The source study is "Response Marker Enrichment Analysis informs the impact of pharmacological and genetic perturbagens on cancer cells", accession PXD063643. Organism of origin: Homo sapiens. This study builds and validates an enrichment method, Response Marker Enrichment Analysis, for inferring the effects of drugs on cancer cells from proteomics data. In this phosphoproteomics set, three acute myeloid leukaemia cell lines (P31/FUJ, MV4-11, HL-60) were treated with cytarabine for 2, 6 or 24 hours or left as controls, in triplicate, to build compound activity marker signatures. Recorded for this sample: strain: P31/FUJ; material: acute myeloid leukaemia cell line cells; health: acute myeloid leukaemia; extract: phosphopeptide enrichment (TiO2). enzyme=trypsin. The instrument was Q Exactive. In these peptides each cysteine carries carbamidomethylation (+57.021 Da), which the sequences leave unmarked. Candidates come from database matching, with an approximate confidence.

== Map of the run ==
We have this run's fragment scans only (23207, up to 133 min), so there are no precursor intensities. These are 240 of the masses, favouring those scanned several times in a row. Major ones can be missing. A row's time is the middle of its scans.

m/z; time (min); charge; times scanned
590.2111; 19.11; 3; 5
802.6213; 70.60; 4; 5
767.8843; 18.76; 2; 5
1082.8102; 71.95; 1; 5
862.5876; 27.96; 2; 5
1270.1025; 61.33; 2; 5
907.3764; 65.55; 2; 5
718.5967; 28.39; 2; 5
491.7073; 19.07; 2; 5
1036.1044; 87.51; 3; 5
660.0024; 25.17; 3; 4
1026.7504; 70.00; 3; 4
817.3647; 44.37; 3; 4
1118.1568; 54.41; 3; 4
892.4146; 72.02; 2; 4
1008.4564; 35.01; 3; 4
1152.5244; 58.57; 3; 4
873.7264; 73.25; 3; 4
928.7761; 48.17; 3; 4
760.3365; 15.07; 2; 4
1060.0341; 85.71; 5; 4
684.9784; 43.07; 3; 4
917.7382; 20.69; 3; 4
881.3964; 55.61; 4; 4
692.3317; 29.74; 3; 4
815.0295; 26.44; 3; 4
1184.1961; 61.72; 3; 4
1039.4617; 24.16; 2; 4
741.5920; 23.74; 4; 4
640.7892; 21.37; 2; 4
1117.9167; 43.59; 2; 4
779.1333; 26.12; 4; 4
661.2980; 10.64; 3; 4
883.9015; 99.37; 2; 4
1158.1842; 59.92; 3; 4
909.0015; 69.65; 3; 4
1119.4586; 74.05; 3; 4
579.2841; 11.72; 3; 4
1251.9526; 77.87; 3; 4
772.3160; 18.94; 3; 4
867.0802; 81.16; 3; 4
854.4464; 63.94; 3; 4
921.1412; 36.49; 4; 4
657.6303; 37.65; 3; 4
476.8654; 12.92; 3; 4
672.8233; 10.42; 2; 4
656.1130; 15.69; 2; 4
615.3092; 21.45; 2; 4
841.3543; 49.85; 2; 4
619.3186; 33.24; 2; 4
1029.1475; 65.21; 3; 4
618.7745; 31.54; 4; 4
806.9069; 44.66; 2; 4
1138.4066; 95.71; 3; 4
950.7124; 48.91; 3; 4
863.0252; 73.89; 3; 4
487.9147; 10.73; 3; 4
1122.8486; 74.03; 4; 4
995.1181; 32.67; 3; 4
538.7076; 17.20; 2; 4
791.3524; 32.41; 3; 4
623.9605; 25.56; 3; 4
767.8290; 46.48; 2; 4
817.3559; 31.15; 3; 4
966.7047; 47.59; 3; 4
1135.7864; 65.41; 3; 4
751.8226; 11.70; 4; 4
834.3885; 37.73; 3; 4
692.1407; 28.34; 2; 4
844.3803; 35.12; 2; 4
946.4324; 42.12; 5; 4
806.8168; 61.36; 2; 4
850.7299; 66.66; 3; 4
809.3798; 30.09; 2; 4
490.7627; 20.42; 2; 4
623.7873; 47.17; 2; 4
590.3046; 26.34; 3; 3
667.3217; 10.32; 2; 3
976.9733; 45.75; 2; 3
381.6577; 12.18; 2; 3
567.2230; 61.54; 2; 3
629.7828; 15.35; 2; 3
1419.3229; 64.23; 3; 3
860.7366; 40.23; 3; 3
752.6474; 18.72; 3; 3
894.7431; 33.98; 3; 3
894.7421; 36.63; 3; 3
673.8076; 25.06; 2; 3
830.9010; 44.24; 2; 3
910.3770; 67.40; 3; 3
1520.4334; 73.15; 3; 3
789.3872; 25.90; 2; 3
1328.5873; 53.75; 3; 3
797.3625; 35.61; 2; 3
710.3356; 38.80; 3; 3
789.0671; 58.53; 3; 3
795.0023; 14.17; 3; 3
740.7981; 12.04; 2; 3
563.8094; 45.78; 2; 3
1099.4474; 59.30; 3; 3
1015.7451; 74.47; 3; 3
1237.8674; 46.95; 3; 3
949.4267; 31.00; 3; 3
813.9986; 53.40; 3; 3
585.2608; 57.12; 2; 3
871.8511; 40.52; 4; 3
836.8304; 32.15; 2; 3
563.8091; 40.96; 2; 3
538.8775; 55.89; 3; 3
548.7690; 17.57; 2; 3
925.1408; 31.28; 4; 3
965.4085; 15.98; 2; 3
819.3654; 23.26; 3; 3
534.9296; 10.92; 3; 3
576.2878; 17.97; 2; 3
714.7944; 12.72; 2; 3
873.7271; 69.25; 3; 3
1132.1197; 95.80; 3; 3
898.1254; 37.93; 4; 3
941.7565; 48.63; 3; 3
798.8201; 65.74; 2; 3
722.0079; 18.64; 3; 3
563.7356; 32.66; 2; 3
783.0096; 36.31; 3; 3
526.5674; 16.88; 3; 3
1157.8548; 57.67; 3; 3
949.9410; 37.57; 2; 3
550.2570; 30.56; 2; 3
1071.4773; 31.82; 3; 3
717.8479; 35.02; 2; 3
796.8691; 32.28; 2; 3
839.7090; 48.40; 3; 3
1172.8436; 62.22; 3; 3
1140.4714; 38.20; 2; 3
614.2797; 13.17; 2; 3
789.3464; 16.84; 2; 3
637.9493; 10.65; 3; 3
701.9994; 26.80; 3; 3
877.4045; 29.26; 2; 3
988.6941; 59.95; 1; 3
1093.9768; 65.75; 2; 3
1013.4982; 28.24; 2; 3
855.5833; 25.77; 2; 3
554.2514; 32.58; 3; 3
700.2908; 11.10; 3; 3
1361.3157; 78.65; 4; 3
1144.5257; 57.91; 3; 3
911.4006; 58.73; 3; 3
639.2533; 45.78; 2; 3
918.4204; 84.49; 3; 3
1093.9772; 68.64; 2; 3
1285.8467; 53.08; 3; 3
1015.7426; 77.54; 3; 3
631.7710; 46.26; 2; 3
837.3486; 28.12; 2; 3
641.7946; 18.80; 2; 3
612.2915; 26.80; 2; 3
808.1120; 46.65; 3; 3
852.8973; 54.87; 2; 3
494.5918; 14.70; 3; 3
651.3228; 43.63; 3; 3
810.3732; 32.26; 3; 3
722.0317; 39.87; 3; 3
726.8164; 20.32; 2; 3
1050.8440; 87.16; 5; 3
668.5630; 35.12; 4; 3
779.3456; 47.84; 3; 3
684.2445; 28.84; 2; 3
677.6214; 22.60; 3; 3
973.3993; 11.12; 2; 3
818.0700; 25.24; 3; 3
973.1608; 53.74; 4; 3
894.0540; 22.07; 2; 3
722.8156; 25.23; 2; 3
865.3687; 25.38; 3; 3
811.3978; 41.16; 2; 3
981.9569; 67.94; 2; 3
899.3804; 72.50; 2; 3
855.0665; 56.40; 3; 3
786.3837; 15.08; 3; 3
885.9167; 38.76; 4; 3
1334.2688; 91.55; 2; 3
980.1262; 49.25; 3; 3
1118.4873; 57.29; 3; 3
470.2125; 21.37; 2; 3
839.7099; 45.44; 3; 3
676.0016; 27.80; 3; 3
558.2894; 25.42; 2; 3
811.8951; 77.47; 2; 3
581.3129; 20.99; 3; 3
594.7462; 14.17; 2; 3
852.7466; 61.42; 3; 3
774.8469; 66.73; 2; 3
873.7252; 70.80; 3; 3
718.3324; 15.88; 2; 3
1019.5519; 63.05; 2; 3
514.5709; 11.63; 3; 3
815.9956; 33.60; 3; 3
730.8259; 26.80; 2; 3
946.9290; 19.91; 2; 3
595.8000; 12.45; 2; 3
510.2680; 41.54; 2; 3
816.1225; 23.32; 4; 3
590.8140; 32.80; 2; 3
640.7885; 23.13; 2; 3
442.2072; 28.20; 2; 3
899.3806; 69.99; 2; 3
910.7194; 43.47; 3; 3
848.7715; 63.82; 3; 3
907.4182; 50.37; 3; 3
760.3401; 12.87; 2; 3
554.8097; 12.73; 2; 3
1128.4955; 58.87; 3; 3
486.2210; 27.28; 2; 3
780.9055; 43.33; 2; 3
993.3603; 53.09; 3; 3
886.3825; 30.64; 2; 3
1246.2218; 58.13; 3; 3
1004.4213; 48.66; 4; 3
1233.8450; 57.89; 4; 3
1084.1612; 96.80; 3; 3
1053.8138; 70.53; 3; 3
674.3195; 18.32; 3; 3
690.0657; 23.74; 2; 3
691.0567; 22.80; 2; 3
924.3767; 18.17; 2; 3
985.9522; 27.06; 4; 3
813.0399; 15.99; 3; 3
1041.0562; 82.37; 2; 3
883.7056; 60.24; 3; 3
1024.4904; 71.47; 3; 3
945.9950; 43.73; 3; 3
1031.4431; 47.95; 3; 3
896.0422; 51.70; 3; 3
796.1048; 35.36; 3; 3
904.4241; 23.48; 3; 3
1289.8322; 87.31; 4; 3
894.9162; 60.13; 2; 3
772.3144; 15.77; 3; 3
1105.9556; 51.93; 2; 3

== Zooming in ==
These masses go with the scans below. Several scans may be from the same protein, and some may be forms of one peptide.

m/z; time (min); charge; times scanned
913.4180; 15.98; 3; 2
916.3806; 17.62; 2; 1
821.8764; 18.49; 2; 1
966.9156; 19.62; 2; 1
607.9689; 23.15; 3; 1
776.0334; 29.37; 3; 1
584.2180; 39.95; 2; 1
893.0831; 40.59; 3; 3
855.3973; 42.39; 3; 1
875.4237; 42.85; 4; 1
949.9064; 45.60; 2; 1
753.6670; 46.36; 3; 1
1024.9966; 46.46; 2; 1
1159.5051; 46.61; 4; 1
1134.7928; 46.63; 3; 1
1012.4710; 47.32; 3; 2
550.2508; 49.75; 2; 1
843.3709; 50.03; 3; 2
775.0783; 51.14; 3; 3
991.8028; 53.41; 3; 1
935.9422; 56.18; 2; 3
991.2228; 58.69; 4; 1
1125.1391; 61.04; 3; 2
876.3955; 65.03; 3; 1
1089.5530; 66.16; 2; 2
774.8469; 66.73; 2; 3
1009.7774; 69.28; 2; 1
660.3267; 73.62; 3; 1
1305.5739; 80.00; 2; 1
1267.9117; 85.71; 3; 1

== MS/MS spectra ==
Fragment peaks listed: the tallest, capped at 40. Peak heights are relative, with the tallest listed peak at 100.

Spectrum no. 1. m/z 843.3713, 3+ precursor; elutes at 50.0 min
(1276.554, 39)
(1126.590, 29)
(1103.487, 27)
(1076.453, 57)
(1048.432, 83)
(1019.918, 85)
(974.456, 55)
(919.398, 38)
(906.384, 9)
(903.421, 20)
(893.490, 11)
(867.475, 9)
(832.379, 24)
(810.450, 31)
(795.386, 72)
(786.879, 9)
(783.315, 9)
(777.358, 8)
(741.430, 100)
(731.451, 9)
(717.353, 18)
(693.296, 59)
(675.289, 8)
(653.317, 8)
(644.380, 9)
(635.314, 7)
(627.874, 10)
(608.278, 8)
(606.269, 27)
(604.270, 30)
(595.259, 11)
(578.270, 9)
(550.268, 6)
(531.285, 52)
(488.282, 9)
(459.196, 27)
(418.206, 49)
Candidate: ASYHFSPEELDENTS(+79.97)PLLGDAR
Match confidence: 0.95
Close rivals: none close
Ion assignments: 418.206 (y4), 531.285 (y5), 644.380 (y6), 741.430 (y7), 459.196 (b4), 606.269 (b5), 693.296 (b6), 919.398 (b8), 1048.432 (b9), 1276.554 (b11), 810.450 (y8-H3PO4), 635.314 (y12-H3PO4++), 675.289 (b6-H2O), 578.270 (a5)

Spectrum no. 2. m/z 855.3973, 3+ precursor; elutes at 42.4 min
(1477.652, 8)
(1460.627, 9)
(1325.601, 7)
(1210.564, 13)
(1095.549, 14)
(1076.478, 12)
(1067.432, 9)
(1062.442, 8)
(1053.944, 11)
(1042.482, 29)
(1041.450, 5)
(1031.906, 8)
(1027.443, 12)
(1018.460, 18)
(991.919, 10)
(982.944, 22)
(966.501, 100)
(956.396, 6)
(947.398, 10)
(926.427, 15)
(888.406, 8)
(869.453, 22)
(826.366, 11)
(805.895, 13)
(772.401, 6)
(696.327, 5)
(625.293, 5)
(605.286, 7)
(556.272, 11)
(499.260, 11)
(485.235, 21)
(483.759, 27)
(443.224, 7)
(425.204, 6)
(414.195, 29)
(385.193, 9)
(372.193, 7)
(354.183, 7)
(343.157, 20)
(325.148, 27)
Candidate: VAELALS(+79.97)LSSTSDDEPPSSVSHGAK
Match confidence: 0.20
Close rivals: VAELALSLSS(+79.97)TSDDEPPSSVSHGAK (confidence 0.20); VAELALSLS(+79.97)STSDDEPPSSVSHGAK (confidence 0.20); VAELALSLSSTS(+79.97)DDEPPSSVSHGAK (confidence 0.15)
The doubt is over which residue is modified.
Ion assignments (top candidate): 499.260 (y5), 772.401 (y8), 869.453 (y9), 966.501 (y10), 483.759 (y10++), 1095.549 (y11), 1210.564 (y12), 1325.601 (y13), 1076.478 (y21++)

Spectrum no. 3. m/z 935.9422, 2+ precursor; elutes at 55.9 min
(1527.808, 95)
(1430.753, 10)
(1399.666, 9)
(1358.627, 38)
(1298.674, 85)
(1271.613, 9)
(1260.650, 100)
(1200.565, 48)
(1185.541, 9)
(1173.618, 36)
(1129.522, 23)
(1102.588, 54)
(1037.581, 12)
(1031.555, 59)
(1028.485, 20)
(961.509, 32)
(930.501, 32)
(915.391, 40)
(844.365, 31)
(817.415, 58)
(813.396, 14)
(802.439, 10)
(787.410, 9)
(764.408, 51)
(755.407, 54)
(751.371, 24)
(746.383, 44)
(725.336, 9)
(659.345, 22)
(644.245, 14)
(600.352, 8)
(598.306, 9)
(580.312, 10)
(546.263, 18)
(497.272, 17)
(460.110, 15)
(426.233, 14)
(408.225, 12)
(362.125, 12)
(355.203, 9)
Candidate: NMPGLSAATLASLGGTSS(+79.97)R
Match confidence: 0.40
Close rivals: NMPGLSAATLASLGGTS(+79.97)SR (confidence 0.35); NMPGLSAATLASLGGT(+79.97)SSR (confidence 0.20)
The doubt is over which residue is modified.
Ion assignments (top candidate): 644.245 (y6), 844.365 (y8), 915.391 (y9), 1028.485 (y10), 1129.522 (y11), 1200.565 (y12), 1271.613 (y13), 1358.627 (y14), 813.396 (y17++), 546.263 (y6-H3PO4), 659.345 (y7-H3PO4), 746.383 (y8-H3PO4), 817.415 (y9-H3PO4), 930.501 (y10-H3PO4), 1031.555 (y11-H3PO4), 1102.588 (y12-H3PO4), 1173.618 (y13-H3PO4), 1260.650 (y14-H3PO4), 1430.753 (y16-H3PO4), 1527.808 (y17-H3PO4), 764.408 (y17-H3PO4++), 725.336 (b8-NH3), 426.233 (PGLSA internal), 497.272 (PGLSAA internal)

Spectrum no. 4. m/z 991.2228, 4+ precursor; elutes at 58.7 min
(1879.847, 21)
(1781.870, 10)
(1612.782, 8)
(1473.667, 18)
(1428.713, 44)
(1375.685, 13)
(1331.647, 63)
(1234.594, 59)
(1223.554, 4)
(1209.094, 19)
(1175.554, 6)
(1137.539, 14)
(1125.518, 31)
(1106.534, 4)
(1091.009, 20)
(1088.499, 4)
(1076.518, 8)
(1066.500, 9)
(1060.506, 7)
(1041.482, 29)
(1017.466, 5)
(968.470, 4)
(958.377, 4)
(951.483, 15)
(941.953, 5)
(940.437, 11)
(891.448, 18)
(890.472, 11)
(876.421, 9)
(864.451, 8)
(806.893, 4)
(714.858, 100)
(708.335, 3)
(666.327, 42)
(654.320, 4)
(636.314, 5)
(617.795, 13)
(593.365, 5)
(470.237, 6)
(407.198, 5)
Candidate: SLS(+79.97)PILPGRHS(+79.97)PAPPPDPGFPAPSPPPADSPSEGFSLK as its M+1 isotope
Match confidence: 0.80
Close rivals: S(+79.97)LSPILPGRHS(+79.97)PAPPPDPGFPAPSPPPADSPSEGFSLK as its M+1 isotope (confidence 0.10)
The doubt is over which residue is modified.
Ion assignments (top candidate): 864.451 (y8), 951.483 (y9), 1066.500 (y10), 1137.539 (y11), 1234.594 (y12), 617.795 (y12++), 1331.647 (y13), 666.327 (y13++), 1428.713 (y14), 714.858 (y14++), 1612.782 (y16), 806.893 (y16++), 1473.667 (b13), 1879.847 (b17), 940.437 (b17++), 1017.466 (b19++), 1091.009 (b20++), 1223.554 (b23++), 593.365 (b6-H3PO4), 1375.685 (b13-H3PO4), 1781.870 (b17-H3PO4), 891.448 (b17-H3PO4++), 968.470 (b19-H3PO4++), 470.237 (PGFPA internal)

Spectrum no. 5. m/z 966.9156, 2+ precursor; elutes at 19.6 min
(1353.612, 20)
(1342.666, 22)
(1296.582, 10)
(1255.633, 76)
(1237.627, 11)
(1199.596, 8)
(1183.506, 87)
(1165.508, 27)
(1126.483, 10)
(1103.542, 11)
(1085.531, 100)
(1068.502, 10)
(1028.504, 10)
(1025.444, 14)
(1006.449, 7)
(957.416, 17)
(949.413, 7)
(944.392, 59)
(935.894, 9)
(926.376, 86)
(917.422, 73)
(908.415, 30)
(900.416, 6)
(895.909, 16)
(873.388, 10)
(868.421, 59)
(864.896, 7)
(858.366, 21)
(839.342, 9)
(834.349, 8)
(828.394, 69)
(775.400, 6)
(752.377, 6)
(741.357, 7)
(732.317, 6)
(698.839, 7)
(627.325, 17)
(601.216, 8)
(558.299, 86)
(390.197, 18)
Candidate: SSGSSSSGLGTVSNS(+79.97)PASQR
Match confidence: 0.98
Close rivals: none close
Ion assignments: 558.299 (y5), 839.342 (y7), 926.376 (y8), 1025.444 (y9), 1126.483 (y10), 1183.506 (y11), 1296.582 (y12), 1353.612 (y13), 627.325 (y6-H3PO4), 741.357 (y7-H3PO4), 828.394 (y8-H3PO4), 1028.504 (y10-H3PO4), 1085.531 (y11-H3PO4), 1165.508 (y11-H2O), 1255.633 (y13-H3PO4), 1342.666 (y14-H3PO4), 732.317 (b9-H2O)

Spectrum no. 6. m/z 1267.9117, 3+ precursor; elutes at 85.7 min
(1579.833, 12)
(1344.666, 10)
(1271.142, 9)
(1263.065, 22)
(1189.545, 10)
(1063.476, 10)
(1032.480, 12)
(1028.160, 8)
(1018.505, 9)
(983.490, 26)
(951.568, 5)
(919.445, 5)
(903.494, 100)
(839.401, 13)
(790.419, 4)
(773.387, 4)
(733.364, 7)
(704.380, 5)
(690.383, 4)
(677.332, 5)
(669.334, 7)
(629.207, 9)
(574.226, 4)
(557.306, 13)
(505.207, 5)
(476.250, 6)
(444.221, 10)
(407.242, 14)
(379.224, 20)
Candidate: (-17.03)-QIS(+79.97)ISEPQAFLFGQEPSSDPDGAPRT(+79.97)PPGVTFSAK
Match confidence: 0.55
Close rivals: (-17.03)-QISIS(+79.97)EPQAFLFGQEPSSDPDGAPRT(+79.97)PPGVTFSAK (confidence 0.25)
The doubt is over which residue is modified.
Ion assignments (top candidate): 903.494 (y9), 669.334 (y12++), 733.364 (y14++), 839.401 (y16++), 1032.480 (y20++), 1189.545 (y23++), 1263.065 (y24++), 505.207 (b4), 1579.833 (y16-H3PO4), 790.419 (y16-H3PO4++), 983.490 (y20-H3PO4++), 574.226 (b5-H2O), 919.445 (b9-H3PO4), 444.221 (PQAF internal), 557.306 (PQAFL internal), 704.380 (PQAFLF internal)

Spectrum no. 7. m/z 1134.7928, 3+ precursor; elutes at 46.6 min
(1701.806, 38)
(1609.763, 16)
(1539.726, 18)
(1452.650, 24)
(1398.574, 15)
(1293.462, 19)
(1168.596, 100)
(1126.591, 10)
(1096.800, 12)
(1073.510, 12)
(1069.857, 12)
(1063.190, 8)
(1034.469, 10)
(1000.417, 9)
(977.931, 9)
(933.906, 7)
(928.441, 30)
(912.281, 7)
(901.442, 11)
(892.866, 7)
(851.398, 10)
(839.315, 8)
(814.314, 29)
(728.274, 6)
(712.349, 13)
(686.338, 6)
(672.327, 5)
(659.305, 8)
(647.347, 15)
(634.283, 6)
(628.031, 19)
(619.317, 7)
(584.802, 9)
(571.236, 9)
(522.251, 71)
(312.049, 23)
Candidate: CDDS(+79.97)PRTPSNTPSAEADWS(+79.97)PGLELHPDYK
Match confidence: 0.55
Close rivals: CDDSPRT(+79.97)PSNTPSAEADWS(+79.97)PGLELHPDYK (confidence 0.25)
The doubt is over which residue is modified.
Ion assignments (top candidate): 522.251 (y4), 659.305 (y5), 901.442 (y7), 1168.596 (y10), 584.802 (y10++), 912.281 (b7), 619.317 (y11-H3PO4++), 712.349 (y12-H3PO4++), 1609.763 (y14-H3PO4), 814.314 (b7-H3PO4), 1293.462 (b11-H2O), 839.315 (b15-H2O++), 571.236 (PSAEAD internal), 647.347 (PGLELH internal)

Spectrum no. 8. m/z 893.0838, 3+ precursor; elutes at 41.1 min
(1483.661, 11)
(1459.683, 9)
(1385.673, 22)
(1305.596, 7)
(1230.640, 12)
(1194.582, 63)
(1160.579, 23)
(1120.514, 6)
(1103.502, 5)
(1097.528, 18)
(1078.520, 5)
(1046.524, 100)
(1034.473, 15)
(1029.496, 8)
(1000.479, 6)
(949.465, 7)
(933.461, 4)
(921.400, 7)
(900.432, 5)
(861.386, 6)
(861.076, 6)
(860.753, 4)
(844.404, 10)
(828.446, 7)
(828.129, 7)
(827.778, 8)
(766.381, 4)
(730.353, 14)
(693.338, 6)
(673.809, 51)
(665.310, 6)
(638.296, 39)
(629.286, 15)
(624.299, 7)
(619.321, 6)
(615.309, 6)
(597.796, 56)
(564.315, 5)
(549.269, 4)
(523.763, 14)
Candidate: LGHPEALSAGTGS(+79.97)PQPPSFTYAQQR
Match confidence: 0.65
Close rivals: LGHPEALS(+79.97)AGTGSPQPPSFTYAQQR (confidence 0.15); LGHPEALSAGT(+79.97)GSPQPPSFTYAQQR (confidence 0.10)
The doubt is over which residue is modified.
Ion assignments (top candidate): 766.381 (y6), 1000.479 (y8), 1097.528 (y9), 549.269 (y9++), 1194.582 (y10), 597.796 (y10++), 1483.661 (b15), 1385.673 (b15-H3PO4), 693.338 (b15-H3PO4++)

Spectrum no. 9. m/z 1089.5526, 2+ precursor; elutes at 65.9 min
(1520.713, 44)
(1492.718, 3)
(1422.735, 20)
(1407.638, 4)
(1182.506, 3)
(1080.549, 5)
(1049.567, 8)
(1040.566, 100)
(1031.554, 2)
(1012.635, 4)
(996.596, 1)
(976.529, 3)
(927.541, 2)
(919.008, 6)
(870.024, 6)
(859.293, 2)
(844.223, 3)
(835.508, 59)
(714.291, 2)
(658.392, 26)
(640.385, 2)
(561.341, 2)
Candidate: (-17.03)-QDDS(+79.97)PPRPIIGPALPPGFIK
Match confidence: 0.90
Close rivals: none close
Ion assignments: 561.341 (y5), 658.392 (y6), 996.596 (y10), 835.508 (y16++), 919.008 (y17++), 976.529 (y18++), 859.293 (b7), 1182.506 (b10), 1407.638 (b13), 1520.713 (b14), 870.024 (y17-H3PO4++), 927.541 (y18-H3PO4++), 1422.735 (b14-H3PO4), 1492.718 (a14), 1040.566 (precursor-H3PO4++), 1080.549 (precursor-H2O++)

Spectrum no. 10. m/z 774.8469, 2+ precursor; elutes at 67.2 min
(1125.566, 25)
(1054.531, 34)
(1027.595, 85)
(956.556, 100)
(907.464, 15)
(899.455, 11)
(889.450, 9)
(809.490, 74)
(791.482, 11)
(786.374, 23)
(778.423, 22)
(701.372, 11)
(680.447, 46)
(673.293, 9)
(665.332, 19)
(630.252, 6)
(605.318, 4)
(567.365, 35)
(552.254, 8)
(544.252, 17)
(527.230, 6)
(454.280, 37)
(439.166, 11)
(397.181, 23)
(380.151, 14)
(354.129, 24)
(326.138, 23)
Candidate: AS(+79.97)GQAFELILS(+79.97)PR
Match confidence: 0.99
Close rivals: none close
Ion assignments: 439.166 (y3), 552.254 (y4), 665.332 (y5), 778.423 (y6), 907.464 (y7), 1054.531 (y8), 1125.566 (y9), 454.280 (y4-H3PO4), 567.365 (y5-H3PO4), 680.447 (y6-H3PO4), 809.490 (y7-H3PO4), 889.450 (y7-H2O), 956.556 (y8-H3PO4), 1027.595 (y9-H3PO4), 397.181 (b5-H3PO4), 544.252 (b6-H3PO4), 673.293 (b7-H3PO4), 786.374 (b8-H3PO4), 899.455 (b9-H3PO4)

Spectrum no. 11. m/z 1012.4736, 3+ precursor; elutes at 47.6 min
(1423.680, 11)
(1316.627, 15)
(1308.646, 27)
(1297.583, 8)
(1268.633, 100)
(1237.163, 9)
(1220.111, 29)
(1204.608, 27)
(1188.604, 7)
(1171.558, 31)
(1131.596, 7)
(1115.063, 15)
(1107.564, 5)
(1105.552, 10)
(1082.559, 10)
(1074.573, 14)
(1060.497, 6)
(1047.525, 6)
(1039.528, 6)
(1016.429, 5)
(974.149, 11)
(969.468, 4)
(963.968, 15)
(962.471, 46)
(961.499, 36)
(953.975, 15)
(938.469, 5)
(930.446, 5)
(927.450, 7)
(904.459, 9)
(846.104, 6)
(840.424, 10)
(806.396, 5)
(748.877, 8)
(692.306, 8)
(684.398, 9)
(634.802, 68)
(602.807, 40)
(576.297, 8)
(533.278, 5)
Candidate: TGSSS(+79.97)PPGGPPKPGSQLDSM(+15.99)LGSLQSDLNK
Match confidence: 0.45
Close rivals: TGS(+79.97)SSPPGGPPKPGSQLDSM(+15.99)LGSLQSDLNK (confidence 0.20); TGSS(+79.97)SPPGGPPKPGSQLDSM(+15.99)LGSLQSDLNK (confidence 0.10); T(+79.97)GSSSPPGGPPKPGSQLDSM(+15.99)LGSLQSDLNK (confidence 0.10)
The doubt is over which residue is modified.
Ion assignments (top candidate): 576.297 (y5), 904.459 (y8), 961.499 (y9), 1074.573 (y10), 1308.646 (y12), 1423.680 (y13), 1220.111 (y24++), 1268.633 (y25++), 1204.608 (y11-NH3), 602.807 (y11-NH3++), 1105.552 (y21-H2O++)

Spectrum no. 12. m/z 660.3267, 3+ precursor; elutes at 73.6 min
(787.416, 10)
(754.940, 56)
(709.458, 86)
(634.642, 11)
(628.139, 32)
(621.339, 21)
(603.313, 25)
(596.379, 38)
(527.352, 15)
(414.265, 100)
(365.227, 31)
Candidate: QQPPLGPSSS(+79.97)LLS(+79.97)LPGLK
Match confidence: 0.35
Close rivals: QQPPLGPSS(+79.97)SLLS(+79.97)LPGLK (confidence 0.30); QQPPLGPS(+79.97)SSLLS(+79.97)LPGLK (confidence 0.20)
The doubt is over which residue is modified.
Ion assignments (top candidate): 414.265 (y4), 527.352 (y5), 621.339 (b6), 596.379 (y6-H3PO4), 709.458 (y7-H3PO4), 603.313 (b6-H2O), 787.416 (b8-H2O)

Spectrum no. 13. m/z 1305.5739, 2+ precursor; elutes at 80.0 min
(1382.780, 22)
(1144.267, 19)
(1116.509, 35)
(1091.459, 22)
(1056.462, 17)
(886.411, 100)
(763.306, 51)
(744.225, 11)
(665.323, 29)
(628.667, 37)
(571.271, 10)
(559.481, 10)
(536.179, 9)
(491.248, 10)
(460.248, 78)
Candidate: (-17.03)-QGS(+79.97)SLNLFEDVQITEPEAEPESK
Match confidence: 0.50
Close rivals: (-17.03)-QGSS(+79.97)LNLFEDVQITEPEAEPESK (confidence 0.40)
The doubt is over which residue is modified.
Ion assignments (top candidate): 460.248 (y4), 886.411 (y8), 1116.509 (y10), 536.179 (b5), 763.306 (b7), 571.271 (y5-H2O), 665.323 (b7-H3PO4), 1056.462 (b10-H3PO4)

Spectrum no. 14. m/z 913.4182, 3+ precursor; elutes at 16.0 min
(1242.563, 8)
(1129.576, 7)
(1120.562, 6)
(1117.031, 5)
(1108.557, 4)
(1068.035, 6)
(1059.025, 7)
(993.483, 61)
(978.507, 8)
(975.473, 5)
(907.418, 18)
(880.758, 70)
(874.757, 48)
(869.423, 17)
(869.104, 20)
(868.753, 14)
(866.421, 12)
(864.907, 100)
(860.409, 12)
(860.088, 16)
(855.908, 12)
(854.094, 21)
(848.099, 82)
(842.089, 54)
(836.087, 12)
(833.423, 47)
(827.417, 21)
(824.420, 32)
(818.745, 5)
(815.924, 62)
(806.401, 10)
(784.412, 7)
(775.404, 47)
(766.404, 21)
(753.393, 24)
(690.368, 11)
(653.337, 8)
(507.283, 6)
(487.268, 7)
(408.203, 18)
Candidate: ERPVQS(+79.97)LKTSRDTS(+79.97)PSSGSAVSSSK
Match confidence: 0.25
Close rivals: ERPVQSLKTS(+79.97)RDTS(+79.97)PSSGSAVSSSK (confidence 0.10); ERPVQSLKT(+79.97)SRDTS(+79.97)PSSGSAVSSSK (confidence 0.05)
The doubt is over which residue is modified.
Ion assignments (top candidate): 408.203 (y4), 507.283 (y5), 993.483 (y11), 975.473 (y11-H2O), 690.368 (b12-H3PO4++), 1117.031 (b21-H3PO4++), 880.758 (precursor-H3PO4+++), 907.418 (precursor-H2O+++)

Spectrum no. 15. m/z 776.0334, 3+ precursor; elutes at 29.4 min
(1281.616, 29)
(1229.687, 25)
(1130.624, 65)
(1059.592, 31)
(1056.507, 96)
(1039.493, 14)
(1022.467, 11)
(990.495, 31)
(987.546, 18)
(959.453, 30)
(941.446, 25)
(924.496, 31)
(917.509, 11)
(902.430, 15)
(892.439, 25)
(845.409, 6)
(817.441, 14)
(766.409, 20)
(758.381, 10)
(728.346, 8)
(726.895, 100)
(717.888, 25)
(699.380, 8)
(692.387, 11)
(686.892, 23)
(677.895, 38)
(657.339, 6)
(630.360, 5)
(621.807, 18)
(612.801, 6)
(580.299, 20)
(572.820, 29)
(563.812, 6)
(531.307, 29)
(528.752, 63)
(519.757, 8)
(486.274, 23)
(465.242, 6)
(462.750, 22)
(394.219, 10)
Candidate: FTPVASKFS(+79.97)PGAPGGSGSQPNQK
Match confidence: 0.80
Close rivals: FTPVAS(+79.97)KFSPGAPGGSGSQPNQK (confidence 0.10)
The doubt is over which residue is modified.
Ion assignments (top candidate): 486.274 (y4), 758.381 (y7), 845.409 (y8), 902.430 (y9), 959.453 (y10), 1056.507 (y11), 528.752 (y11++), 1281.616 (y14), 1039.493 (y21++), 519.757 (y11-H2O++), 892.439 (y19-H3PO4++), 990.495 (y21-H3PO4++), 630.360 (PVASKF internal)

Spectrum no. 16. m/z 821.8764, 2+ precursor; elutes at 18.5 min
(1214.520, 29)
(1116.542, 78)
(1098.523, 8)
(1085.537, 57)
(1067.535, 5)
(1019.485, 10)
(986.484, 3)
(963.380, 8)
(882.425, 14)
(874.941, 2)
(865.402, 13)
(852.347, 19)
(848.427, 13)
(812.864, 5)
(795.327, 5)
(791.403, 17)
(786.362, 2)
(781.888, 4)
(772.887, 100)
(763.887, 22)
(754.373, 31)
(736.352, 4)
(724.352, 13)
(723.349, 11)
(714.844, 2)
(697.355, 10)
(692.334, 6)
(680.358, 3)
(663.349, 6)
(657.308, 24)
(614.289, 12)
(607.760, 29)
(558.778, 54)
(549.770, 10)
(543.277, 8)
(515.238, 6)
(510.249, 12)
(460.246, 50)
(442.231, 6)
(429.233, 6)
Candidate: VSLEPHQGPGT(+79.97)PESK
Match confidence: 0.98
Close rivals: none close
Ion assignments: 460.246 (y4), 795.327 (y7), 852.347 (y8), 1214.520 (y11), 607.760 (y11++), 429.233 (b4), 663.349 (b6), 791.403 (b7), 848.427 (b8), 442.231 (y4-H2O), 543.277 (y5-H3PO4), 697.355 (y7-H3PO4), 754.373 (y8-H3PO4), 882.425 (y9-H3PO4), 963.380 (y9-NH3), 1019.485 (y10-H3PO4), 510.249 (y10-H3PO4++), 1116.542 (y11-H3PO4), 558.778 (y11-H3PO4++), 723.349 (y14-H3PO4++), 1085.537 (b11-H3PO4), 772.887 (precursor-H3PO4++), 812.864 (precursor-H2O++)

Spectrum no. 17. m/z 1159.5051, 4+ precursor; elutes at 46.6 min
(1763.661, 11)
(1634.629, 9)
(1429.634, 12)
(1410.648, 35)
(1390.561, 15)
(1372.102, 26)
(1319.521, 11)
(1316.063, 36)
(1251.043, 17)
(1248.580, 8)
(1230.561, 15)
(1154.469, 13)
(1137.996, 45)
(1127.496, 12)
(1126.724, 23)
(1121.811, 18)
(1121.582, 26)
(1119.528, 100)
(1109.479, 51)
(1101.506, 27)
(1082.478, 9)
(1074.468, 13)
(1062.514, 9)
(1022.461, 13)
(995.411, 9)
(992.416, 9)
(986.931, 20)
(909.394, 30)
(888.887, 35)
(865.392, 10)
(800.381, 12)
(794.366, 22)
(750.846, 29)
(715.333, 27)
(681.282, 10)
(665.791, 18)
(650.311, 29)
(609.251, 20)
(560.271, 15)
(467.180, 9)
Candidate: not identified

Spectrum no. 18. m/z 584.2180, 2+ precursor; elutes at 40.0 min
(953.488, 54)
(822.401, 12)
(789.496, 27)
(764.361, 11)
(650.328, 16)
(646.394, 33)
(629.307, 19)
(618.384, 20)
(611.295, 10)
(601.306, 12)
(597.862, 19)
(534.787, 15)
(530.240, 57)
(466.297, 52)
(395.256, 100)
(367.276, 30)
Candidate: YCY(+79.97)GPQGSR
Match confidence: 0.45
Close rivals: Y(+79.97)CYGPQGSR (confidence 0.15)
The doubt is over which residue is modified.
Ion assignments (top candidate): 601.306 (y6)

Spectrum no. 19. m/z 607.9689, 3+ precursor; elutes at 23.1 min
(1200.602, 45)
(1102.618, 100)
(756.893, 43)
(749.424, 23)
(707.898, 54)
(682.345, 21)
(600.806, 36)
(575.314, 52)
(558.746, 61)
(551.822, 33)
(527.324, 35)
Candidate: KT(+79.97)PSKPPAQLS(+79.97)PSVPK
Match confidence: 0.60
Close rivals: none close
Ion assignments: 527.324 (y5), 1200.602 (y11), 600.806 (y11++), 756.893 (y14++), 1102.618 (y11-H3PO4), 551.822 (y11-H3PO4++), 707.898 (y14-H3PO4++), 575.314 (precursor-H3PO4+++)

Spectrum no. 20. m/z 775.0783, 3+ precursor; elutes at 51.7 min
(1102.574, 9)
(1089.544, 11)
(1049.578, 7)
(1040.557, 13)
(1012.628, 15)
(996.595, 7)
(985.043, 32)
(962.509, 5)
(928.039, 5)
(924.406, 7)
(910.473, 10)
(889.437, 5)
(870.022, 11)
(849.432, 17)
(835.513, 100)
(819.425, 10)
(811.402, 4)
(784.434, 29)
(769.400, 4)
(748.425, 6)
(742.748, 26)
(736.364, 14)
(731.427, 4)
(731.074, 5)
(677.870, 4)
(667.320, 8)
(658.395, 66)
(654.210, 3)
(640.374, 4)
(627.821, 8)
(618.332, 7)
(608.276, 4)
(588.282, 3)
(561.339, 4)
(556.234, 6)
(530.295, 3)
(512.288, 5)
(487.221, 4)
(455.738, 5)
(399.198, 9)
Against scan 9, the neutral mass is about 145.12 Da heavier. The peaks in common include scan 9's y5, y6, y10 and y16++.
Candidate: KQDDS(+79.97)PPRPIIGPALPPGFIK
Match confidence: 0.90
Close rivals: none close
Ion assignments: 561.339 (y5), 658.395 (y6), 996.595 (y10), 835.513 (y16++), 487.221 (b4), 654.210 (b5), 870.022 (y17-H3PO4++), 985.043 (y19-H3PO4++), 1089.544 (y20-NH3++), 556.234 (b5-H3PO4), 784.434 (b15-H3PO4++), 769.400 (precursor-NH3+++), 512.288 (PPGFI internal)

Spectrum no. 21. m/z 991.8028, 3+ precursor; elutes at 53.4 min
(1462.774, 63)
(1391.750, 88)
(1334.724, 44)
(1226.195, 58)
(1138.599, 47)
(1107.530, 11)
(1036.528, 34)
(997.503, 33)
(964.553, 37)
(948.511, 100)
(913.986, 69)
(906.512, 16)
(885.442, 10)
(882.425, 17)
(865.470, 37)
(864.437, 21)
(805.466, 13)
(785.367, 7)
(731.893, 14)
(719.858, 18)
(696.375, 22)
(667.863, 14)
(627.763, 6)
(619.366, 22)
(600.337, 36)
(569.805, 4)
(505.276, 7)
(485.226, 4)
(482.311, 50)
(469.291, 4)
Candidate: TVQS(+79.97)PNSSVPS(+79.97)PGLAGPVTMTSVHPPIR
Match confidence: 0.70
Close rivals: TVQSPNS(+79.97)SVPS(+79.97)PGLAGPVTMTSVHPPIR (confidence 0.10); TVQSPNSS(+79.97)VPS(+79.97)PGLAGPVTMTSVHPPIR (confidence 0.05)
The doubt is over which residue is modified.
Ion assignments (top candidate): 482.311 (y4), 619.366 (y5), 805.466 (y7), 906.512 (y8), 1138.599 (y10), 569.805 (y10++), 1334.724 (y12), 667.863 (y12++), 1391.750 (y13), 696.375 (y13++), 1462.774 (y14), 731.893 (y14++), 865.470 (y17++), 997.503 (y19++), 948.511 (y19-H3PO4++), 882.425 (b9-H3PO4)

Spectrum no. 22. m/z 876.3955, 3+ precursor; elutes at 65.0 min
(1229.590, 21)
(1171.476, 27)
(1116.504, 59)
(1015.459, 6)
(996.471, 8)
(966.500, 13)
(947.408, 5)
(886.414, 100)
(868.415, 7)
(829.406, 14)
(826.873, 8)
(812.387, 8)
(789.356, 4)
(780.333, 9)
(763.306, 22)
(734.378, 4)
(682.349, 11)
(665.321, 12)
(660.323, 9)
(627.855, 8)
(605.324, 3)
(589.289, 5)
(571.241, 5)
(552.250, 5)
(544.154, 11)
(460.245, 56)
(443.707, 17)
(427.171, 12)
Candidate: QGSS(+79.97)LNLFEDVQITEPEAEPESK
Match confidence: 0.50
Close rivals: QGS(+79.97)SLNLFEDVQITEPEAEPESK (confidence 0.45)
The doubt is over which residue is modified.
Ion assignments (top candidate): 460.245 (y4), 589.289 (y5), 660.323 (y6), 789.356 (y7), 886.414 (y8), 443.707 (y8++), 1015.459 (y9), 1116.504 (y10), 1229.590 (y11), 780.333 (b7), 1171.476 (b10), 868.415 (y8-H2O), 682.349 (b7-H3PO4), 763.306 (b7-NH3), 829.406 (b8-H3PO4)

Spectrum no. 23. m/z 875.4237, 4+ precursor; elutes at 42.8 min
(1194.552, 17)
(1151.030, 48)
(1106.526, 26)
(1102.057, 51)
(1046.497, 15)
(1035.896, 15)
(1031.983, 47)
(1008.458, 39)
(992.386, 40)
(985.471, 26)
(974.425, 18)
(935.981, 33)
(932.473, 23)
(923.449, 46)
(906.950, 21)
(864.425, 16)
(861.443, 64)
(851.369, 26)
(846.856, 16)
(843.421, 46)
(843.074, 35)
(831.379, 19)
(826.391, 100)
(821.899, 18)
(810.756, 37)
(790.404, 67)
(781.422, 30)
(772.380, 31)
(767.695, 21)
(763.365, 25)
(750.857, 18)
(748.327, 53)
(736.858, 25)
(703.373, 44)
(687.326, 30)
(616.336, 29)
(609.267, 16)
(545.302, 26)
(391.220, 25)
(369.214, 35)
Candidate: INKTS(+79.97)PVTASDPAGPSYAAATLQASSAASSASPVSR
Match confidence: 0.40
Close rivals: INKT(+79.97)SPVTASDPAGPSYAAATLQASSAASSASPVSR (confidence 0.05); INKTSPVT(+79.97)ASDPAGPSYAAATLQASSAASSASPVSR (confidence 0.05); INKTSPVTAS(+79.97)DPAGPSYAAATLQASSAASSASPVSR (confidence 0.05)
The doubt is over which residue is modified.
Ion assignments (top candidate): 545.302 (y5), 616.336 (y6), 703.373 (y7), 790.404 (y8), 861.443 (y9), 932.473 (y10), 1106.526 (y12), 1194.552 (b11), 772.380 (y8-H2O), 843.421 (y9-H2O), 1031.983 (b21-H2O++), 369.214 (PVTA internal)

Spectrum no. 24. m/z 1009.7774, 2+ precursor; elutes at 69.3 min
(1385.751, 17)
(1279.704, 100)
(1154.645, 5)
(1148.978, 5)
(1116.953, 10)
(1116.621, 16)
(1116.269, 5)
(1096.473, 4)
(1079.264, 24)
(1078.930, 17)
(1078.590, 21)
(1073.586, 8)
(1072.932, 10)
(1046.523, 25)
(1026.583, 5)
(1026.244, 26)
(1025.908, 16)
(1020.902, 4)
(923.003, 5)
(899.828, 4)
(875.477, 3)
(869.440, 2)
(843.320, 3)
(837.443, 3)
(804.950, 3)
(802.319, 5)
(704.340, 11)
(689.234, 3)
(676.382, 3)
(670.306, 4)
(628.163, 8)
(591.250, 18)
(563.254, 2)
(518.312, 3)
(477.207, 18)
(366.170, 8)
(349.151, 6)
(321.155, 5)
Candidate: not identified

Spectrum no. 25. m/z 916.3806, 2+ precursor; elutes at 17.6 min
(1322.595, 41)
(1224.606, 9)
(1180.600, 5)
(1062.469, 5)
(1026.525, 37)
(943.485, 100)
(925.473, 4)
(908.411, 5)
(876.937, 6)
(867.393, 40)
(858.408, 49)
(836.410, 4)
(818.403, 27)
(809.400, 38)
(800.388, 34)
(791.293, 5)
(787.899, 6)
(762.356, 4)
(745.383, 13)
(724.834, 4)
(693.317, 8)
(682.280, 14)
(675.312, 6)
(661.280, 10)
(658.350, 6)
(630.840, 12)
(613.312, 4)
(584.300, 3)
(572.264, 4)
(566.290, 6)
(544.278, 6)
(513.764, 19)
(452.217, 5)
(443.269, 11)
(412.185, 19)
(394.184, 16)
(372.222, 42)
Candidate: S(+79.97)PGSTPTT(+79.97)PTSSQAPQK
Match confidence: 0.55
Close rivals: SPGST(+79.97)PTT(+79.97)PTSSQAPQK (confidence 0.20); SPGS(+79.97)TPTT(+79.97)PTSSQAPQK (confidence 0.10)
The doubt is over which residue is modified.
Ion assignments (top candidate): 372.222 (y3), 658.350 (y6), 745.383 (y7), 943.485 (y9), 1322.595 (y12), 925.473 (y9-H2O), 1026.525 (y10-H3PO4), 513.764 (y10-H3PO4++), 412.185 (b5-H3PO4), 791.293 (b8-H3PO4), 867.393 (precursor-H3PO4++), 572.264 (PTSSQA internal)

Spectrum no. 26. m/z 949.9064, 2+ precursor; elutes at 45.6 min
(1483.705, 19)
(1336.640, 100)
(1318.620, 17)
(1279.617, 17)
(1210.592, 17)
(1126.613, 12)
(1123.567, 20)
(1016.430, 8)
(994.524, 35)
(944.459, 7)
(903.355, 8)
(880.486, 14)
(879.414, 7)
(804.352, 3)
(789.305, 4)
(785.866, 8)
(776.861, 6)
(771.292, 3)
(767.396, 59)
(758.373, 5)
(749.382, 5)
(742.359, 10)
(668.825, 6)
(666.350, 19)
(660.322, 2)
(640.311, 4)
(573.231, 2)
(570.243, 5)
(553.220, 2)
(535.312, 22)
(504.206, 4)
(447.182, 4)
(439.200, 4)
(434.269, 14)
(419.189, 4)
Candidate: ETSFGS(+79.97)SENITMTSLSK
Match confidence: 0.95
Close rivals: none close
Ion assignments: 434.269 (y4), 535.312 (y5), 666.350 (y6), 767.396 (y7), 880.486 (y8), 994.524 (y9), 1123.567 (y10), 1210.592 (y11), 749.382 (y7-H2O), 1279.617 (y12-H3PO4), 640.311 (y12-H3PO4++), 1336.640 (y13-H3PO4), 668.825 (y13-H3PO4++), 1483.705 (y14-H3PO4), 742.359 (y14-H3PO4++), 785.866 (y15-H3PO4++), 447.182 (b4-H2O), 504.206 (b5-H2O)

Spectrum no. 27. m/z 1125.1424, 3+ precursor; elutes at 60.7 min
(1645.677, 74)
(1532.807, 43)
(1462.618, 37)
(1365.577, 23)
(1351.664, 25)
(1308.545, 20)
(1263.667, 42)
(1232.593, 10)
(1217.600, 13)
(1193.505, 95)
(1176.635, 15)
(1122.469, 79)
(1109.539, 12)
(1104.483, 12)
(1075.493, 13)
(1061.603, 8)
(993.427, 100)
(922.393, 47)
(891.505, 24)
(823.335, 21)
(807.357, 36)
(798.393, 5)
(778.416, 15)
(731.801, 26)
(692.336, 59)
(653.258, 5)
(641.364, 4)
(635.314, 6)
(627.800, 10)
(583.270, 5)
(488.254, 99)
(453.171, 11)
Candidate: SQLQALHIGLDSS(+79.97)SIGS(+79.97)GPGDAEADDGFPESR
Match confidence: 0.55
Close rivals: SQLQALHIGLDSSS(+79.97)IGS(+79.97)GPGDAEADDGFPESR (confidence 0.25); SQLQALHIGLDS(+79.97)SSIGS(+79.97)GPGDAEADDGFPESR (confidence 0.20)
The doubt is over which residue is modified.
Ion assignments (top candidate): 488.254 (y4), 635.314 (y5), 692.336 (y6), 807.357 (y7), 922.393 (y8), 993.427 (y9), 1122.469 (y10), 1193.505 (y11), 1308.545 (y12), 1365.577 (y13), 1462.618 (y14), 731.801 (y14++), 641.364 (b6), 778.416 (b7), 891.505 (b8), 1061.603 (b10), 1176.635 (b11), 1263.667 (b12), 1645.677 (y17-H3PO4), 823.335 (y17-H3PO4++), 1532.807 (b15-H3PO4)

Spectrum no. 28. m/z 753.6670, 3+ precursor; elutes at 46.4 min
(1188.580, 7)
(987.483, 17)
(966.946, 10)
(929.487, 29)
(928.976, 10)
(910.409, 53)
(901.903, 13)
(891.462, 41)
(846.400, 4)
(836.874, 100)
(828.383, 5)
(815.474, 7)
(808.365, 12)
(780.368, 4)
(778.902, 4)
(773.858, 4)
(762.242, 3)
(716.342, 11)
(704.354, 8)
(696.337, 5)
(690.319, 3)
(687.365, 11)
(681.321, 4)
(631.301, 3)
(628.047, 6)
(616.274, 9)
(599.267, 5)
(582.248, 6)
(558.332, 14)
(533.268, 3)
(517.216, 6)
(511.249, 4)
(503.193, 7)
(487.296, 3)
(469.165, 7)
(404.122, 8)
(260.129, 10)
Candidate: IDLFGS(+79.97)DNEEEDKEAAQLR
Match confidence: 0.99
Close rivals: none close
Ion assignments: 487.296 (y4), 558.332 (y5), 687.365 (y6), 815.474 (y7), 1188.580 (y10), 716.342 (y12++), 773.858 (y13++), 808.365 (y14-H3PO4++), 836.874 (y15-H3PO4++), 910.409 (y16-H3PO4++), 966.946 (y17-H3PO4++)

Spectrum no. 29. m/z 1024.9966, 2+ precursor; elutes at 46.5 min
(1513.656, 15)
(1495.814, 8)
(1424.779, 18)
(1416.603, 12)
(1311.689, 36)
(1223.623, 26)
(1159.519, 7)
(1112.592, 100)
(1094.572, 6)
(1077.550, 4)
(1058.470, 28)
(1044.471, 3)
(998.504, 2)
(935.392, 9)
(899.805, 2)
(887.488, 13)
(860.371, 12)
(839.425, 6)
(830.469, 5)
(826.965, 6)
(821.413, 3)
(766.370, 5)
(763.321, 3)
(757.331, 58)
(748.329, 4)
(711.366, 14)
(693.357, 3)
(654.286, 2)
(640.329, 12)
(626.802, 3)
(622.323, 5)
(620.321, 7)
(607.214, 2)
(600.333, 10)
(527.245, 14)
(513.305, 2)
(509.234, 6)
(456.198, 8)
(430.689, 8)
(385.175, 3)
Candidate: S(+79.97)VSEAALAQPQGPLGTDSLK
Match confidence: 0.60
Close rivals: SVS(+79.97)EAALAQPQGPLGTDSLK (confidence 0.30)
The doubt is over which residue is modified.
Ion assignments (top candidate): 620.321 (y6), 830.469 (y8), 887.488 (y9), 1112.592 (y11), 1311.689 (y13), 1424.779 (y14), 1495.814 (y15), 998.504 (y10-NH3), 1094.572 (y11-H2O), 1223.623 (y12-NH3), 385.175 (b4-H3PO4), 527.245 (b6-H3PO4), 607.214 (b6-H2O), 640.329 (b7-H3PO4), 711.366 (b8-H3PO4), 839.425 (b9-H3PO4)

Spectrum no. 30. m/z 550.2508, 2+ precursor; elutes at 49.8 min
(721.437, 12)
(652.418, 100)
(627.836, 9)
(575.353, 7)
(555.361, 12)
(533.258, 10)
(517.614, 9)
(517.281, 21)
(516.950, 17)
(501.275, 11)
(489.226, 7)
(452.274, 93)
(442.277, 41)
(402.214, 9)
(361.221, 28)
Candidate: S(+79.97)LS(+79.97)PILPGR
Match confidence: 0.99
Close rivals: none close
Ion assignments: 442.277 (y4), 555.361 (y5), 652.418 (y6), 721.437 (y7-H3PO4), 361.221 (y7-H3PO4++)

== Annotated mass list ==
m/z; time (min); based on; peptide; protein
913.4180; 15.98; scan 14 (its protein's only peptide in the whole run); ERPVQS(+79.97)LKTSRDTS(+79.97)PSSGSAVSSSK (only a guess); PPHLN1, if the peptide is right (rests on one peptide)
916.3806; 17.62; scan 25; S(+79.97)PGSTPTT(+79.97)PTSSQAPQK (site uncertain); NUP214
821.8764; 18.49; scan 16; VSLEPHQGPGT(+79.97)PESK; NUMA1
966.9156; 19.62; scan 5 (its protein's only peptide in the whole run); SSGSSSSGLGTVSNS(+79.97)PASQR; PHF8 (rests on one peptide)
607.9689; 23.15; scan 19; KT(+79.97)PSKPPAQLS(+79.97)PSVPK (uncertain); XRCC1, if the peptide is right
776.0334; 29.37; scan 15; FTPVASKFS(+79.97)PGAPGGSGSQPNQK (site uncertain); ZYX
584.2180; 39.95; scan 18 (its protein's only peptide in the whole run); YCY(+79.97)GPQGSR (only a guess); FKBP8, if the peptide is right (rests on one peptide)
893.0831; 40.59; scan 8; LGHPEALSAGTGS(+79.97)PQPPSFTYAQQR (site uncertain); ZYX
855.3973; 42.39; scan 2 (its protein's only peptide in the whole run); VAELALS(+79.97)LSSTSDDEPPSSVSHGAK (only a guess); CMTR1, if the peptide is right (rests on one peptide)
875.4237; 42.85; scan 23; INKTS(+79.97)PVTASDPAGPSYAAATLQASSAASSASPVSR (only a guess); XRCC1, if the peptide is right
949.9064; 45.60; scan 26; ETSFGS(+79.97)SENITMTSLSK; SYNRG
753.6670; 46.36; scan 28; IDLFGS(+79.97)DNEEEDKEAAQLR; EEF1D
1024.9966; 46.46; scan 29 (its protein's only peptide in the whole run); S(+79.97)VSEAALAQPQGPLGTDSLK (site uncertain); LIPE (rests on one peptide)
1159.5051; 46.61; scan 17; not assigned; -
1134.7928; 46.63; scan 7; CDDS(+79.97)PRTPSNTPSAEADWS(+79.97)PGLELHPDYK (uncertain); SAMHD1, if the peptide is right
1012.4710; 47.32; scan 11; TGSSS(+79.97)PPGGPPKPGSQLDSM(+15.99)LGSLQSDLNK (site uncertain); PXN
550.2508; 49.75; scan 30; S(+79.97)LS(+79.97)PILPGR; ARHGEF18
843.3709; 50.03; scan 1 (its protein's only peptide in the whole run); ASYHFSPEELDENTS(+79.97)PLLGDAR; TACC1 (rests on one peptide)
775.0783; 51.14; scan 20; KQDDS(+79.97)PPRPIIGPALPPGFIK; GPALPP1
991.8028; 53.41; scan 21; TVQS(+79.97)PNSSVPS(+79.97)PGLAGPVTMTSVHPPIR (site uncertain); TRIM24
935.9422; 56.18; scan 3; NMPGLSAATLASLGGTSS(+79.97)R (site uncertain); LRRFIP1
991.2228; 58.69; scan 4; SLS(+79.97)PILPGRHS(+79.97)PAPPPDPGFPAPSPPPADSPSEGFSLK as its M+1 isotope (site uncertain); ARHGEF18
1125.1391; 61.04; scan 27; SQLQALHIGLDSS(+79.97)SIGS(+79.97)GPGDAEADDGFPESR (site uncertain); ROCK2
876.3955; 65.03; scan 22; QGSS(+79.97)LNLFEDVQITEPEAEPESK (site uncertain); RAB11FIP1
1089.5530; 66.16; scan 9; (-17.03)-QDDS(+79.97)PPRPIIGPALPPGFIK; GPALPP1
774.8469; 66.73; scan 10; AS(+79.97)GQAFELILS(+79.97)PR; STMN1
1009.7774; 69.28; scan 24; not assigned; -
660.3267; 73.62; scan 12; QQPPLGPSSS(+79.97)LLS(+79.97)LPGLK (site uncertain); TBC1D10B
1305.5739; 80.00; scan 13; (-17.03)-QGS(+79.97)SLNLFEDVQITEPEAEPESK (site uncertain); RAB11FIP1
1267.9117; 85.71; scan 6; (-17.03)-QIS(+79.97)ISEPQAFLFGQEPSSDPDGAPRT(+79.97)PPGVTFSAK (site uncertain); RAB44

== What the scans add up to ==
- Scans 4 and 30: 2 peptides of Rho guanine nucleotide exchange factor 18 (ARHGEF18, Q6ZSZ5). These scans cover residues 1289-1326 of its 1361 residues.
- Scans 8 and 15: 2 peptides of Zyxin (ZYX, Q15942). These scans cover residues 273-320 of its 572 residues.
- Scans 9 and 20: 2 peptides of GPALPP motifs-containing protein 1 (GPALPP1, Q8IXQ4). These scans cover residues 101-121 of its 340 residues.